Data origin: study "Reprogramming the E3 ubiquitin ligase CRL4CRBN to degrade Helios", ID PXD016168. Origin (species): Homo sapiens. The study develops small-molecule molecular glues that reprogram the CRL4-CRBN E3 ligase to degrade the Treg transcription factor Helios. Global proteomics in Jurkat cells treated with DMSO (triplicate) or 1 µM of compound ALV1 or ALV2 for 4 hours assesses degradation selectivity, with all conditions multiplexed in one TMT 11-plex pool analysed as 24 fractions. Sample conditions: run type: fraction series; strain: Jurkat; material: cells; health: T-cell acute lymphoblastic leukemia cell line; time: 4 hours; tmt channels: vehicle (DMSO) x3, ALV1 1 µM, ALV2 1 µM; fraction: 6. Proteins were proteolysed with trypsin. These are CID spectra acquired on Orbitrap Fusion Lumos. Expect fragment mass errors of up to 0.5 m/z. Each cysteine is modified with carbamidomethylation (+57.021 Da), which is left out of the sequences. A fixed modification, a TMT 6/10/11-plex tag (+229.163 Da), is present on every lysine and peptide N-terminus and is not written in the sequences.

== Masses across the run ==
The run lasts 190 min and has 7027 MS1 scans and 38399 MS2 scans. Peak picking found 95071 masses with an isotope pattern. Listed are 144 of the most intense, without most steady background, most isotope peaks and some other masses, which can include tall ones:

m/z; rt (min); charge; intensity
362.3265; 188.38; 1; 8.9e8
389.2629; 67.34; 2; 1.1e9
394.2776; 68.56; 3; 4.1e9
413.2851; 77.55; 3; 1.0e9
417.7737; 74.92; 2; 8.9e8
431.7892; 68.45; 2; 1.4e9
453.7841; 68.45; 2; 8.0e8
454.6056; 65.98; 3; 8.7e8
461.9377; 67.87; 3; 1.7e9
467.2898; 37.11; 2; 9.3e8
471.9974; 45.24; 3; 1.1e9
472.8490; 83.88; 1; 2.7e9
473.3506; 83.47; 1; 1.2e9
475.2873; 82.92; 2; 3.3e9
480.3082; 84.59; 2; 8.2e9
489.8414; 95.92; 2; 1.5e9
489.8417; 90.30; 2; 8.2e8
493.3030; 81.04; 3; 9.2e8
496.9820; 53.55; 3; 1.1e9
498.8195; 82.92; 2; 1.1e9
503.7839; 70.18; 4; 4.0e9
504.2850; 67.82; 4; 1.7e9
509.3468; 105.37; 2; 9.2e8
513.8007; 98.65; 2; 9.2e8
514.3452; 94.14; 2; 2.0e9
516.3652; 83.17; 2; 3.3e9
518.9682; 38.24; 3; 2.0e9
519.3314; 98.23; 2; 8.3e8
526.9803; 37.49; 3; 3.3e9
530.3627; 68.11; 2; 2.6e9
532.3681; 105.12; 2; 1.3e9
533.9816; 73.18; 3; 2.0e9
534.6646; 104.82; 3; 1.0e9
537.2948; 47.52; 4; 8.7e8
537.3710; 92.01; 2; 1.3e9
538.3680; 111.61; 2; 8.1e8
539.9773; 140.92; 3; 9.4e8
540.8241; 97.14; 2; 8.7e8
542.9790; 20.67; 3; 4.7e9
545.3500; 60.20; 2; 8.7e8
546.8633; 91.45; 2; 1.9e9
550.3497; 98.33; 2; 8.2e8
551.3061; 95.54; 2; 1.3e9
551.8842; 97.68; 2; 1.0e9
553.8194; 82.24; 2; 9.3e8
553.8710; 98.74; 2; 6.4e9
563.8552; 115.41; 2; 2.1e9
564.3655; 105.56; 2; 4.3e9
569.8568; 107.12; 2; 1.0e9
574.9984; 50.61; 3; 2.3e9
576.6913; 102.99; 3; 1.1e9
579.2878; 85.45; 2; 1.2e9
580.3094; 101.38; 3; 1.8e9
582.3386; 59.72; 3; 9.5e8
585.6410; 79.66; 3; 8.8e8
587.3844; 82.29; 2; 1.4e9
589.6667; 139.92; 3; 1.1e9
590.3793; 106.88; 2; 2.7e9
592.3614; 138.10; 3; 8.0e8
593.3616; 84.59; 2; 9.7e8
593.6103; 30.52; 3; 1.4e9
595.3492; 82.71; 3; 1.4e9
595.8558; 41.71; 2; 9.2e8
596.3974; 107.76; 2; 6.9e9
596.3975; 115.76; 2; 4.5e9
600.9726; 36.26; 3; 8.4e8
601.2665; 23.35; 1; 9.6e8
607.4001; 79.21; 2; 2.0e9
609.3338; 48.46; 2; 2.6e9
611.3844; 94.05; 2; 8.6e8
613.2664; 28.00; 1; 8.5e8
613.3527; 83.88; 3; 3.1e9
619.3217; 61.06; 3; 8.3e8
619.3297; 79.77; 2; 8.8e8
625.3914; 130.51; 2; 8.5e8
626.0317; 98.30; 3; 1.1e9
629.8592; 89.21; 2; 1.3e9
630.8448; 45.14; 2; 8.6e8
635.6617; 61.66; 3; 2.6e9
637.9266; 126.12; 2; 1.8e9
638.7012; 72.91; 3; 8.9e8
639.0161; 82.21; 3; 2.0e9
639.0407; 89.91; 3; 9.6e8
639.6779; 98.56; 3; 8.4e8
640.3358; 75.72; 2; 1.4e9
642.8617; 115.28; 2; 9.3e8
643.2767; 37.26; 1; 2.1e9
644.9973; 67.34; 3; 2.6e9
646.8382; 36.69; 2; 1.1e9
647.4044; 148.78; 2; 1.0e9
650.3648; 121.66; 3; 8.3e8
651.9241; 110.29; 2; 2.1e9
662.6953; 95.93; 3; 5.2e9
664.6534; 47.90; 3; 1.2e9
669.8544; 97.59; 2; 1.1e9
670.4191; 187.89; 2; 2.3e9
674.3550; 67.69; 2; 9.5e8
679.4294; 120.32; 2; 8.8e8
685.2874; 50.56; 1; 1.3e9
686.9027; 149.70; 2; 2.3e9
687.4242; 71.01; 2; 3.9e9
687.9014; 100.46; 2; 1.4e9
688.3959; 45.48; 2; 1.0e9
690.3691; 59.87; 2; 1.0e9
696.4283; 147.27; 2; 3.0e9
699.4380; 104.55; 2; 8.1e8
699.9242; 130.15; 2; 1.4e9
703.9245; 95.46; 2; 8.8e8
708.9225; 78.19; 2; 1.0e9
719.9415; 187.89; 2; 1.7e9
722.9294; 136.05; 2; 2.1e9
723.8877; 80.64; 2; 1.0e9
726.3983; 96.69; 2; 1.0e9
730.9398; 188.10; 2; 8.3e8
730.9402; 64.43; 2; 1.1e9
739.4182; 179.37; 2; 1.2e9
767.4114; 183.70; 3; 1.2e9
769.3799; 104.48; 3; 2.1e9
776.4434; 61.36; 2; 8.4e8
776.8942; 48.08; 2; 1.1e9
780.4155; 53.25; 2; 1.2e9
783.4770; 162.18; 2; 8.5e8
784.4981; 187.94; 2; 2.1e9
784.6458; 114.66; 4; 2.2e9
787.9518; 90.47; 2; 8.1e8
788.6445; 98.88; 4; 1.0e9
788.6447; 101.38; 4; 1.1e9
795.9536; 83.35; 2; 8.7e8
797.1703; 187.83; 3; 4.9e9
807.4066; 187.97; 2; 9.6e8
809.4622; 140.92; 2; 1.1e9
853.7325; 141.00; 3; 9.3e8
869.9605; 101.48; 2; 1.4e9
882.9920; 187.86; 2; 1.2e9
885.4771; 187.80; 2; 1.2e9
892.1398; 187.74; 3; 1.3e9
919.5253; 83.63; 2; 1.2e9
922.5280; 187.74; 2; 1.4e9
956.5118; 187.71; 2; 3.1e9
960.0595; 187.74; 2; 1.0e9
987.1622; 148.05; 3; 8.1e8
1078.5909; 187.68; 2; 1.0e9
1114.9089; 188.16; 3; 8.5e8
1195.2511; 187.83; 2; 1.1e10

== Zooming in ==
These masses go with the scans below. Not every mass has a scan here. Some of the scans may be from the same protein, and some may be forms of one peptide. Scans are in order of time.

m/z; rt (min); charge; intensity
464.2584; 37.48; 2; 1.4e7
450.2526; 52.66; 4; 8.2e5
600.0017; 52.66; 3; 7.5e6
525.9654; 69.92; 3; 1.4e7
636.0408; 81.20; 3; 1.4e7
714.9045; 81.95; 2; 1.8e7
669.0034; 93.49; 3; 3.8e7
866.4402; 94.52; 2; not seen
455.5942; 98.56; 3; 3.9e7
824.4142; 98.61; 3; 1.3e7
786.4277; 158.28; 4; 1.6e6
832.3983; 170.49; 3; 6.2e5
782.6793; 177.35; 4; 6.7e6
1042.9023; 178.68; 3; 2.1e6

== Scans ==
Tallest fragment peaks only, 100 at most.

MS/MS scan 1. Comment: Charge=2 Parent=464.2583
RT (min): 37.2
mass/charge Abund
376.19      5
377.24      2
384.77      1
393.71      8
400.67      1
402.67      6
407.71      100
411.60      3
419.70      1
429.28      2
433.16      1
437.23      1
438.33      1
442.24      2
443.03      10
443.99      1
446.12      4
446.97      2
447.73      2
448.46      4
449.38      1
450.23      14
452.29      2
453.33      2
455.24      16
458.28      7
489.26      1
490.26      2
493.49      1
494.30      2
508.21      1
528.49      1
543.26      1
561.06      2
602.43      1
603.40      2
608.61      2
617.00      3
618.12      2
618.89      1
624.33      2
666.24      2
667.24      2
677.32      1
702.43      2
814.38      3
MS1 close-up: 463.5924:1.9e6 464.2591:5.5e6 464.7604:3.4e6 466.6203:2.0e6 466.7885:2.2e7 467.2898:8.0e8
Leading candidate: not identified

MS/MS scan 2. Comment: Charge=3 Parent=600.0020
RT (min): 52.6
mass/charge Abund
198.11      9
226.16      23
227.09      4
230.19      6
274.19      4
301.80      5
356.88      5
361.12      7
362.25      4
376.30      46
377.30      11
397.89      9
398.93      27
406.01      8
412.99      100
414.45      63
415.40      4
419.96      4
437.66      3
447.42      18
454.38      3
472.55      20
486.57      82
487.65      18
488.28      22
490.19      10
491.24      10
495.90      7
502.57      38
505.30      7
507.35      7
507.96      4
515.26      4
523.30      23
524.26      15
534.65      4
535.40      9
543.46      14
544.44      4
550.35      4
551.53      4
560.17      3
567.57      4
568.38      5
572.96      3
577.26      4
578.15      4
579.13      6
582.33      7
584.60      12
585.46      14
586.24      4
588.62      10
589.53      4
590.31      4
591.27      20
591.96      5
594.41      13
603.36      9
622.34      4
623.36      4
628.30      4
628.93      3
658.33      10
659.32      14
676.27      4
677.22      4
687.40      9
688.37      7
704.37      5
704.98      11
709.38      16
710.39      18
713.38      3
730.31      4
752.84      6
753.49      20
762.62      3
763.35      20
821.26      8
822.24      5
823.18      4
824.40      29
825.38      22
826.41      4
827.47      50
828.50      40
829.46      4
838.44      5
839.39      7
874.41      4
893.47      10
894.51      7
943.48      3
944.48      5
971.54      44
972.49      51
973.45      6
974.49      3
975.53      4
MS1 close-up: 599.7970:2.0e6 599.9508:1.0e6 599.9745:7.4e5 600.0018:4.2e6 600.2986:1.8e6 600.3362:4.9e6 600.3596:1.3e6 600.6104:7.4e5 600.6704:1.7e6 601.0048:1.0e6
Leading candidate: ALESGHFPQPEK
Estimated confidence: very high
Other possibilities: none in contention
Matched peaks: 376.30 y1 | 377.30 y1 M+1 | 412.99 b6^2 | 414.45 b2 or y5^2 | 486.57 b7^2 | 488.28 y2-NH3 or y6^2 | 505.30 y2 | 543.46 b3 | 544.44 b3 M+1 | 594.41 precursor-H2O^3 | 687.40 b5 | 713.38 y4-NH3 | 824.40 b6 | 827.47 y5 | 971.54 b7

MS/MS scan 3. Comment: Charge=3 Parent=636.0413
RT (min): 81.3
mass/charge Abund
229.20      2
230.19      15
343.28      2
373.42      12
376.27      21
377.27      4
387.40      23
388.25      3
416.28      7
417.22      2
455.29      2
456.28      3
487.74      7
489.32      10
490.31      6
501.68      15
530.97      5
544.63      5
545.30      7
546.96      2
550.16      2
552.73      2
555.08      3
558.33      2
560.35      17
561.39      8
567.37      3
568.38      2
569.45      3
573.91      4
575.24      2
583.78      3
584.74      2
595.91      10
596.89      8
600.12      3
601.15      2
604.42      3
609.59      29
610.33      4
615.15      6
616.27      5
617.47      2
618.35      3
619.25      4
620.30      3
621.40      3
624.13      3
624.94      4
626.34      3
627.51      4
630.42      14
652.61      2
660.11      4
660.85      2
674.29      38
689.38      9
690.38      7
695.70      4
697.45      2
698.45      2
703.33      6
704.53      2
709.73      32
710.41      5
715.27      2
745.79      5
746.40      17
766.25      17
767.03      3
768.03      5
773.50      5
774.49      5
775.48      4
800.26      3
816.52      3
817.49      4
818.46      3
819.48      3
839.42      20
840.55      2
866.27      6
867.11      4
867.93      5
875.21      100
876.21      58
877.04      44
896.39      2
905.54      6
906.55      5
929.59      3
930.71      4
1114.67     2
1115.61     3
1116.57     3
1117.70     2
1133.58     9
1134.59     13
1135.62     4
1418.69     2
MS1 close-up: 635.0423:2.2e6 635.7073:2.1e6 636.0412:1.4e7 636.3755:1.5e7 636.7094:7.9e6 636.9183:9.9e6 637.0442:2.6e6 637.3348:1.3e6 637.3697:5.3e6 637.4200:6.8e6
Leading candidate: WKPMSEEAIK
Estimated confidence: very high
Other possibilities: none in contention
Matched peaks: 376.27 y1 | 377.27 y1 M+1 | 387.40 b2^2 | 416.28 b1 | 417.22 b1 M+1 | 489.32 y2 | 501.68 b4^2 | 560.35 y3 | 561.39 y3 M+1 | 567.37 y8^2 | 609.59 b6^2 | 630.42 precursor-H2O^3 | 674.29 b7^2 | 689.38 y4 | 709.73 b8^2 | 746.40 y9^2 | 766.25 b9^2 | 773.50 b2 | 905.54 y6 | 1115.61 y8-H2O | 1133.58 y8

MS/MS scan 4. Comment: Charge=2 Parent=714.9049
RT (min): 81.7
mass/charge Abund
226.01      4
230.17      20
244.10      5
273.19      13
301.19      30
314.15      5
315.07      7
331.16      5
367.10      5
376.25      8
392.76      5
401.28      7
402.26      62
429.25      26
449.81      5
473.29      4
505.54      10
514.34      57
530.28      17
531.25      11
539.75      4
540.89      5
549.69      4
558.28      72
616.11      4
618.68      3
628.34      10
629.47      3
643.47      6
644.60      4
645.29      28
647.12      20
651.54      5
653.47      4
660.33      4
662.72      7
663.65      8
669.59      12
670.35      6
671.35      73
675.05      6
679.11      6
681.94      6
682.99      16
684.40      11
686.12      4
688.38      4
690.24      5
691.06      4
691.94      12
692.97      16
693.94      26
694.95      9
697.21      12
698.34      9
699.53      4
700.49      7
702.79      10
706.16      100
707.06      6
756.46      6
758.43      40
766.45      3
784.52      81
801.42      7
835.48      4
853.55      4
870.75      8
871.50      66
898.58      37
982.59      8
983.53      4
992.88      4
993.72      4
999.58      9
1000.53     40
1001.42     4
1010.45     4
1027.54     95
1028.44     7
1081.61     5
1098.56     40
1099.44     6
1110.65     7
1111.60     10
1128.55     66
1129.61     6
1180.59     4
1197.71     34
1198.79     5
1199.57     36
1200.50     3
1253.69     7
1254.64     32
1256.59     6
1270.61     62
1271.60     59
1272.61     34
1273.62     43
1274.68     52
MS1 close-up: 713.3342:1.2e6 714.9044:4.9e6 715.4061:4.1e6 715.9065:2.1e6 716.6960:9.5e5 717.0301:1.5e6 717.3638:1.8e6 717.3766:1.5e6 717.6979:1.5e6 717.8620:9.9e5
Leading candidate: AQELLNEAVGR
Estimated confidence: very high
Other possibilities: none in contention
Matched peaks: 273.19 a1 | 301.19 b1 | 331.16 y3 | 401.28 a2 | 402.26 y4 | 429.25 b2 | 530.28 a3 | 531.25 y5 | 558.28 b3 | 628.34 y6-NH3 | 629.47 y6-NH3 M+1 | 643.47 a4 | 645.29 y6 | 653.47 b4-H2O | 671.35 b4 | 706.16 precursor-H2O^2 | 756.46 a5 | 758.43 y7 | 766.45 b5-H2O | 784.52 b5 | 853.55 y8-H2O | 871.50 y8 | 898.58 b6 | 982.59 y9-H2O | 999.58 a7 | 1000.53 y9 | 1001.42 y9 M+1 | 1010.45 b7-NH3 | 1027.54 b7 | 1028.44 b7 M+1 | 1081.61 b8-NH3 | 1098.56 b8 | 1099.44 b8 M+1 | 1110.65 y10-H2O | 1111.60 y10-NH3 | 1128.55 y10 | 1129.61 y10 M+1 | 1180.59 b9-NH3 | 1197.71 b9 | 1198.79 b9 M+1 | 1254.64 b10

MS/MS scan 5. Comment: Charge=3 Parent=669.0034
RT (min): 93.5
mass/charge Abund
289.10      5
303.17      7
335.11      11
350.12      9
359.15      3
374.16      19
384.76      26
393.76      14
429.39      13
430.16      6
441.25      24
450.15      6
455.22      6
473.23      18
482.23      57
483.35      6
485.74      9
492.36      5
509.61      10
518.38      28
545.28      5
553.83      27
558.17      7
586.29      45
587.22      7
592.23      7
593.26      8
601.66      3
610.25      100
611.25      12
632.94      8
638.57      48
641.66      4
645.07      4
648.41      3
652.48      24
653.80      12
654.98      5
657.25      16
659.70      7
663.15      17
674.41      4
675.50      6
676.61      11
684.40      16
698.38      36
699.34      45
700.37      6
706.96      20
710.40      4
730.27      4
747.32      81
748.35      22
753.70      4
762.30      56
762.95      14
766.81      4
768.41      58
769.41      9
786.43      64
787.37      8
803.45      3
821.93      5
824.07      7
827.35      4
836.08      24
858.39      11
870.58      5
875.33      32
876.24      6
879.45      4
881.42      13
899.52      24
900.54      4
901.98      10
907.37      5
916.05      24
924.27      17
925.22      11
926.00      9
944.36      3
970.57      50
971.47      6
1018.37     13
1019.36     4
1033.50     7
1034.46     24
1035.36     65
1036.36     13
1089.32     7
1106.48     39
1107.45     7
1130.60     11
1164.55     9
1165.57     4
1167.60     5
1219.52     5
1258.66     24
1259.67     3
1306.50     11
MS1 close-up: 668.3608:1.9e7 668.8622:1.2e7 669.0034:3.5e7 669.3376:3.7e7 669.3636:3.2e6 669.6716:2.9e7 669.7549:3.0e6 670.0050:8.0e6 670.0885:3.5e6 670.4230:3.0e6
Leading candidate: ENLLSLACQHQFCR
Estimated confidence: very high
Other possibilities: none in contention
Matched peaks: 335.11 y2 | 359.15 b1 | 374.16 y5^2 | 455.22 b2-H2O | 473.23 b2 | 482.23 y3 | 483.35 y3 M+1 | 485.74 b7^2 | 518.38 y7^2 | 553.83 y8^2 | 586.29 b3 | 587.22 b3 M+1 | 592.23 y4-H2O | 593.26 y4-NH3 | 610.25 y4 | 611.25 y4 M+1 | 653.80 y10^2 | 663.15 precursor-H2O^3 | 698.38 b10^2 | 699.34 b4 | 700.37 b4 M+1 | 710.40 y11^2 | 730.27 y5-NH3 | 747.32 y5 | 748.35 y5 M+1 | 762.30 b11^2 | 766.81 y12^2 | 768.41 b5-H2O | 786.43 b5 | 787.37 b5 M+1 | 824.07 y13^2 | 836.08 b12^2 | 858.39 y6-NH3 | 875.33 y6 | 876.24 y6 M+1 | 881.42 b6-H2O | 899.52 b6 | 900.54 b6 M+1 | 916.05 b13^2 | 970.57 b7 | 971.47 b7 M+1 | 1018.37 y7-NH3 | 1019.36 y7-NH3 M+1 | 1035.36 y7 | 1036.36 y7 M+1 | 1106.48 y8 | 1107.45 y8 M+1 | 1130.60 b8 | 1219.52 y9 | 1258.66 b9 | 1259.67 b9 M+1 | 1306.50 y10

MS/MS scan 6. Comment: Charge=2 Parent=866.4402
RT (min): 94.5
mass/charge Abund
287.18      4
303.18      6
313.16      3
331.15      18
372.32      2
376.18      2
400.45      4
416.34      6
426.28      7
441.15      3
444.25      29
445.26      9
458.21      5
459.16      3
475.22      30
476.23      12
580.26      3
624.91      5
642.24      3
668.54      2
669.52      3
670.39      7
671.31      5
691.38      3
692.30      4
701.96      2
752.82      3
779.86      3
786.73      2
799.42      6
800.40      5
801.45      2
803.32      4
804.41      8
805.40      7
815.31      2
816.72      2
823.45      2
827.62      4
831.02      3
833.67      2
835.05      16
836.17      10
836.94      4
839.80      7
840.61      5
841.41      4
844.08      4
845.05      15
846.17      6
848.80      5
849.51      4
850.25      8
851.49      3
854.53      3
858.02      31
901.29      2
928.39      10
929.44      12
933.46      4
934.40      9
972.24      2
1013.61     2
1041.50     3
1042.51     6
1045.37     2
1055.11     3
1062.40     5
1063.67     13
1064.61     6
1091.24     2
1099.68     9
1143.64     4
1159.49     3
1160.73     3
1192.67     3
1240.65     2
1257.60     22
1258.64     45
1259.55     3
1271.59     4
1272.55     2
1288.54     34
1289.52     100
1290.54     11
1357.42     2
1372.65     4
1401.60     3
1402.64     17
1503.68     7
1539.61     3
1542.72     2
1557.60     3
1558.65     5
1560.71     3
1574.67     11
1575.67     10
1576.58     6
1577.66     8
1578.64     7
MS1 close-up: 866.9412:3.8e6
Leading candidate: TIPEEELTDNWR
Estimated confidence: very high
Other possibilities: none in contention
Matched peaks: 303.18 a1 | 331.15 b1 | 416.34 a2 | 426.28 b2-H2O | 444.25 b2 | 445.26 b2 M+1 | 475.22 y3 | 476.23 y3 M+1 | 670.39 b4 | 691.38 y5 | 799.42 b5 | 804.41 y6 | 928.39 b6 | 933.46 y7 | 1041.50 b7 | 1045.37 y8-NH3 | 1062.40 y8 | 1257.60 b9 | 1271.59 y10-NH3 | 1272.55 y10-NH3 M+1 | 1288.54 y10 | 1401.60 y11

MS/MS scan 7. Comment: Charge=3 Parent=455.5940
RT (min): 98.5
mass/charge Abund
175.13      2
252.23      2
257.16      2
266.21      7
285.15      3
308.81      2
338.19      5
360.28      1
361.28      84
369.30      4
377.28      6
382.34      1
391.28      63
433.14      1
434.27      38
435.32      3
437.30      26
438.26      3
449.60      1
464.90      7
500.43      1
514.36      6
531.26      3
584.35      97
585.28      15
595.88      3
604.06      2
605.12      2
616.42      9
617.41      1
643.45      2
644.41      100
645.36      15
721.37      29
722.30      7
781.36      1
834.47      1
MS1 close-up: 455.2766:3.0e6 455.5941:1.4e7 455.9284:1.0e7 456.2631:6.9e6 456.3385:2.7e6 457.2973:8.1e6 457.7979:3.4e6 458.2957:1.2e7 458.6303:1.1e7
Leading candidate: GFPIHFVYR
Estimated confidence: very high
Other possibilities: none in contention
Matched peaks: 266.21 b3^2 | 338.19 y2 | 361.28 y5^2 | 391.28 b5^2 | 434.27 b2 | 435.32 b2 M+1 | 437.30 y3 | 438.26 y3 M+1 | 464.90 b6^2 | 514.36 b7^2 | 584.35 y4 | 585.28 y4 M+1 | 595.88 b8^2 | 616.42 a4 | 644.41 b4 | 645.36 b4 M+1 | 721.37 y5 | 722.30 y5 M+1 | 834.47 y6

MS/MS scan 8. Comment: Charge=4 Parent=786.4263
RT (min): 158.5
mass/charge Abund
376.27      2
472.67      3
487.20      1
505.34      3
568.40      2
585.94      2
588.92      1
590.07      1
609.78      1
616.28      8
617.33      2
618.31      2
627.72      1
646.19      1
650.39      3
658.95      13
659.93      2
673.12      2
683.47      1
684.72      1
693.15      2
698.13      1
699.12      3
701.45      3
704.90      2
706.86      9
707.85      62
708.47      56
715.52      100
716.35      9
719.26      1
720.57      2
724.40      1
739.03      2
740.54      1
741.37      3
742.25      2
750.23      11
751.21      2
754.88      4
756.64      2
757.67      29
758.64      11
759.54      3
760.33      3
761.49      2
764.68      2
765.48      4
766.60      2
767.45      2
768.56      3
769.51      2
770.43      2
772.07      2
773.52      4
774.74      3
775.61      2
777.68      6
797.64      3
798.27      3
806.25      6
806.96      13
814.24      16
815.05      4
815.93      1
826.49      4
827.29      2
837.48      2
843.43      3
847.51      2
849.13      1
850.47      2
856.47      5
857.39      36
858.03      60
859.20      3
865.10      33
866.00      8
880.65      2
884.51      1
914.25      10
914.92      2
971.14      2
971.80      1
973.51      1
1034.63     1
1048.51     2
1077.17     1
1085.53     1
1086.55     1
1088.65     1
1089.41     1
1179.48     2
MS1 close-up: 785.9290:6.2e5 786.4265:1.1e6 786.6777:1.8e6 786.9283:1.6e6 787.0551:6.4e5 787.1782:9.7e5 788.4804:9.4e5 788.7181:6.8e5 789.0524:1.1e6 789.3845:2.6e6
Leading candidate: EQEPIM(ox)DNNISLVPFERPAVIEK
Estimated confidence: very high
Other possibilities: none in contention
Matched peaks: 376.27 y1 | 505.34 y2 | 616.28 b3 | 617.33 b3 M+1 | 618.31 y3 | 658.95 b9^2 | 707.85 y10^2 | 715.52 b10^2 | 757.67 y11^2 | 814.24 y12^2 | 826.49 b5 | 827.29 b5 M+1 | 857.39 y13^2 | 865.10 b13^2 | 914.25 y14^2 | 971.14 y15^2

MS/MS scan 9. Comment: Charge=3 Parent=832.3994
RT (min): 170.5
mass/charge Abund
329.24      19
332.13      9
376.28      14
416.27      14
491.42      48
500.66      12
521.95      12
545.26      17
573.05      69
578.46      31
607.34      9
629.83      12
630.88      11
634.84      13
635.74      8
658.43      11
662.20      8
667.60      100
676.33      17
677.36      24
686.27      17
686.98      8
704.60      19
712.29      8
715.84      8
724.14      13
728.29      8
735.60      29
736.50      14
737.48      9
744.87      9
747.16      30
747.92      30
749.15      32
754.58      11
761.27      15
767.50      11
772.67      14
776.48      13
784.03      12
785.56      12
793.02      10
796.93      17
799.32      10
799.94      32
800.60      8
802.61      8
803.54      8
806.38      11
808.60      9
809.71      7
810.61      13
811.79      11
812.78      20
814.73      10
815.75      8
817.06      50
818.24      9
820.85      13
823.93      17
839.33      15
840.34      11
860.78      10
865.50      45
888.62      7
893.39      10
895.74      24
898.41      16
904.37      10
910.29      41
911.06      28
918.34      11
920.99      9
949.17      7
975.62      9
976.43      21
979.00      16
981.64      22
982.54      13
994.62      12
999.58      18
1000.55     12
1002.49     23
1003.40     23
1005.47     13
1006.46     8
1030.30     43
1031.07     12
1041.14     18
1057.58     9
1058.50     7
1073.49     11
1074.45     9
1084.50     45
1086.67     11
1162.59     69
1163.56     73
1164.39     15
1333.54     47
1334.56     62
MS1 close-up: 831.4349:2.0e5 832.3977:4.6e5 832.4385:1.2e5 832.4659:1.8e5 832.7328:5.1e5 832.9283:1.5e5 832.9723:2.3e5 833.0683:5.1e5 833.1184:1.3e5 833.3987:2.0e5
Leading candidate: YTLQYTYPYAYYMESGPR
Estimated confidence: very high
Other possibilities: none in contention
Matched peaks: 329.24 y3 | 416.27 y4 | 545.26 y5 | 607.34 b3 | 667.60 y11^2 | 676.33 y6 | 712.29 b9^2 | 735.60 b4 | 736.50 b4 M+1 | 749.15 y12^2 | 799.32 y13^2 | 839.33 y7 | 898.41 b5 | 910.29 b12^2 | 981.64 b6-H2O | 982.54 b6-H2O M+1 | 999.58 b6 | 1000.55 b6 M+1 | 1002.49 y8 | 1073.49 y9 | 1074.45 y9 M+1 | 1084.50 b15^2 | 1162.59 b7 | 1333.54 y11

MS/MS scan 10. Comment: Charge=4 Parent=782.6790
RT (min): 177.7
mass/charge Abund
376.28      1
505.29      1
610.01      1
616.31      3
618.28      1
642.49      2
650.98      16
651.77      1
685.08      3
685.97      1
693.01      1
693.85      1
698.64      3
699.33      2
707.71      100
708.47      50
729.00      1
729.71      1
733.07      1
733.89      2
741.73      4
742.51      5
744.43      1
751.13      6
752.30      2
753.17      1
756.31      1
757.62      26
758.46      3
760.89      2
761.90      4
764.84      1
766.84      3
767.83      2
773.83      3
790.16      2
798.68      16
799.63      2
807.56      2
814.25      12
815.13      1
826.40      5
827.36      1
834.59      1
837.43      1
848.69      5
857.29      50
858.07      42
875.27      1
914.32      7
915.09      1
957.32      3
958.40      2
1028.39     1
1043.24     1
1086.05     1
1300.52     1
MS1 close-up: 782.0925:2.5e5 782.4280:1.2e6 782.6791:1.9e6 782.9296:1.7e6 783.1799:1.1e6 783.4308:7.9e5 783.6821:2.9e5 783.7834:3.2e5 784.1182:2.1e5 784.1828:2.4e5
Leading candidate: EQEPIMDNNISLVPFERPAVIEK picked at isotope +1
Estimated confidence: very high
Other possibilities: none in contention
Matched peaks: 616.31 b3 | 650.98 b9^2 | 699.33 y4-H2O | 707.71 y10^2 or b10^2 | 741.73 b11-H2O^2 | 751.13 b11^2 | 757.62 y11^2 | 798.68 b12-H2O^2 | 814.25 y12^2 | 826.40 b5 | 827.36 b5 M+1 | 857.29 b13^2 or y13^2 | 914.32 y14^2 | 957.32 b6 | 958.40 b6 M+1

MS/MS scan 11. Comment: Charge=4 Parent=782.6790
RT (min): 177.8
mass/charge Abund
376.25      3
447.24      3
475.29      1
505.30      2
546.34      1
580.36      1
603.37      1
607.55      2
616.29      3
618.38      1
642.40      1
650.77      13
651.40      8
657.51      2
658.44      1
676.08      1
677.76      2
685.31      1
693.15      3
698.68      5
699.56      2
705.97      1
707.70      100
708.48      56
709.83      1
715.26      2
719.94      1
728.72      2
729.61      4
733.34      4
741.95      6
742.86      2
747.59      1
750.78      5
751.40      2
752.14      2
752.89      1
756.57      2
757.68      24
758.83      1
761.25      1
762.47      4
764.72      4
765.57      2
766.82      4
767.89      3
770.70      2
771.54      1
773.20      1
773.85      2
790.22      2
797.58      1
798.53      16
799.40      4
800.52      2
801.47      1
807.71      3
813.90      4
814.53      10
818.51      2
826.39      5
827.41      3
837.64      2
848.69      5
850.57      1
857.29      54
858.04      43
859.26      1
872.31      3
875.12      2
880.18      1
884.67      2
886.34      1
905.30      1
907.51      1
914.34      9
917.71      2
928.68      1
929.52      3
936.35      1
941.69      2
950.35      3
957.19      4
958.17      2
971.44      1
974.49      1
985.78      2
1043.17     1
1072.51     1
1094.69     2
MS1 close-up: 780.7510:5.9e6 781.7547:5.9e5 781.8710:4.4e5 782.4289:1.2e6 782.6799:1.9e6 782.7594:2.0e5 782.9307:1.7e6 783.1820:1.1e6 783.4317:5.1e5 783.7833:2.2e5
Leading candidate: EQEPIMDNNISLVPFERPAVIEK picked at isotope +1
Estimated confidence: very high
Other possibilities: none in contention
Matched peaks: 376.25 y1 | 505.30 y2 | 616.29 b3 | 650.77 b9^2 | 707.70 b10^2 or y10^2 | 757.68 y11^2 | 798.53 b12-H2O^2 or a5 | 826.39 b5 | 827.41 b5 M+1 | 857.29 b13^2 or y13^2 | 914.34 y14^2

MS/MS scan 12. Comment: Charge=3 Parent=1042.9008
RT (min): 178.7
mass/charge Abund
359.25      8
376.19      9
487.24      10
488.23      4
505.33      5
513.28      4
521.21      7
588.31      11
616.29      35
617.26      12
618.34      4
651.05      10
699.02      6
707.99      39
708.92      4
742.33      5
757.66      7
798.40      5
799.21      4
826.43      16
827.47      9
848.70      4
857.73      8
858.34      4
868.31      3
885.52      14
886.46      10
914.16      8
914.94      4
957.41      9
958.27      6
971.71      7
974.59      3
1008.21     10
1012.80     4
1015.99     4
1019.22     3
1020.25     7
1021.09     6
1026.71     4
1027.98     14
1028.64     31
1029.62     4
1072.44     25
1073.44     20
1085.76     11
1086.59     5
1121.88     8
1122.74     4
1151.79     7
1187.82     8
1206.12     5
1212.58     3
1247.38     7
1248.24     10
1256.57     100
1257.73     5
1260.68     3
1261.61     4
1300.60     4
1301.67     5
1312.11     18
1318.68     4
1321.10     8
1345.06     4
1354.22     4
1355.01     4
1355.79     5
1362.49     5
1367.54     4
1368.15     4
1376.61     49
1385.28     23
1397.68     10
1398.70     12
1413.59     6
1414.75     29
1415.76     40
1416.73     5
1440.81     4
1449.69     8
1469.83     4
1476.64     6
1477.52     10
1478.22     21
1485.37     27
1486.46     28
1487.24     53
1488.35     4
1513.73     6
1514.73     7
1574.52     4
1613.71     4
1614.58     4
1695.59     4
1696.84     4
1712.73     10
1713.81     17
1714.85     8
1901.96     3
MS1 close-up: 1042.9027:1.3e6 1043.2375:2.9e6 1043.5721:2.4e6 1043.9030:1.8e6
Relative to scan 8, the neutral mass is about 16.00 Da lighter. Recurring here: scan 8's b3, b5, y1, y2, y10^2 and y14^2.
Leading candidate: EQEPIMDNNISLVPFERPAVIEK
Estimated confidence: very high
Other possibilities: none in contention
Matched peaks: 376.19 y1 | 487.24 b2 | 505.33 y2 | 588.31 a3 | 616.29 b3 | 617.26 b3 M+1 | 707.99 y10^2 | 826.43 b5 | 827.47 b5 M+1 | 885.52 y6 | 886.46 y6 M+1 | 914.16 y14^2 | 957.41 b6 | 958.27 b6 M+1 | 1027.98 y16^2 | 1072.44 b7 | 1073.44 b7 M+1 | 1085.76 y17^2 | 1256.57 y20^2 | 1300.60 b9 | 1321.10 y21^2 | 1376.61 b22^2 | 1397.68 y10-NH3 | 1413.59 b10 | 1414.75 y10 | 1513.73 y11 | 1514.73 y11 M+1 | 1613.71 b12 | 1614.58 b12 M+1 | 1712.73 b13 | 1713.81 y13 | 1714.85 y13 M+1

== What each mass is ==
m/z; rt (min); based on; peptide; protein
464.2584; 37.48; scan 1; no label; -
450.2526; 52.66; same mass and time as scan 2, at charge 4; ALESGHFPQPEK; ESPL1
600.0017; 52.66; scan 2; ALESGHFPQPEK; ESPL1
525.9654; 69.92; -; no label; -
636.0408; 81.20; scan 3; WKPMSEEAIK; CEP76
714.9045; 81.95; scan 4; AQELLNEAVGR; ESPL1
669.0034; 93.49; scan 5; ENLLSLACQHQFCR; ARIH2
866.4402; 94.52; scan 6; TIPEEELTDNWR; ESPL1
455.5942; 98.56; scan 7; GFPIHFVYR; CEP76
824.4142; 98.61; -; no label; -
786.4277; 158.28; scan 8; EQEPIM(ox)DNNISLVPFERPAVIEK; IKZF2 (or a close relative)
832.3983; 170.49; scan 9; YTLQYTYPYAYYMESGPR; ARIH2
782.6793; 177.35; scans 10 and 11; EQEPIMDNNISLVPFERPAVIEK picked at isotope +1; IKZF2 (or a close relative)
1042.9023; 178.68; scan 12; EQEPIMDNNISLVPFERPAVIEK; IKZF2 (or a close relative)

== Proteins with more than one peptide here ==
- Scans 2, 4 and 6: 3 peptides of Separin (ESPL1, Q14674). These scans cover residues 1487-1498, 1681-1692 and 1869-1879 of its 2120 residues.
- Scans 3 and 7: 2 peptides of Centrosomal protein of 76 kDa (CEP76, Q8TAP6). These scans cover residues 488-497 and 595-603 of its 659 residues.
- Scans 5 and 9: 2 peptides of E3 ubiquitin-protein ligase ARIH2 (ARIH2, O95376). These scans cover residues 149-162 and 422-439 of its 493 residues.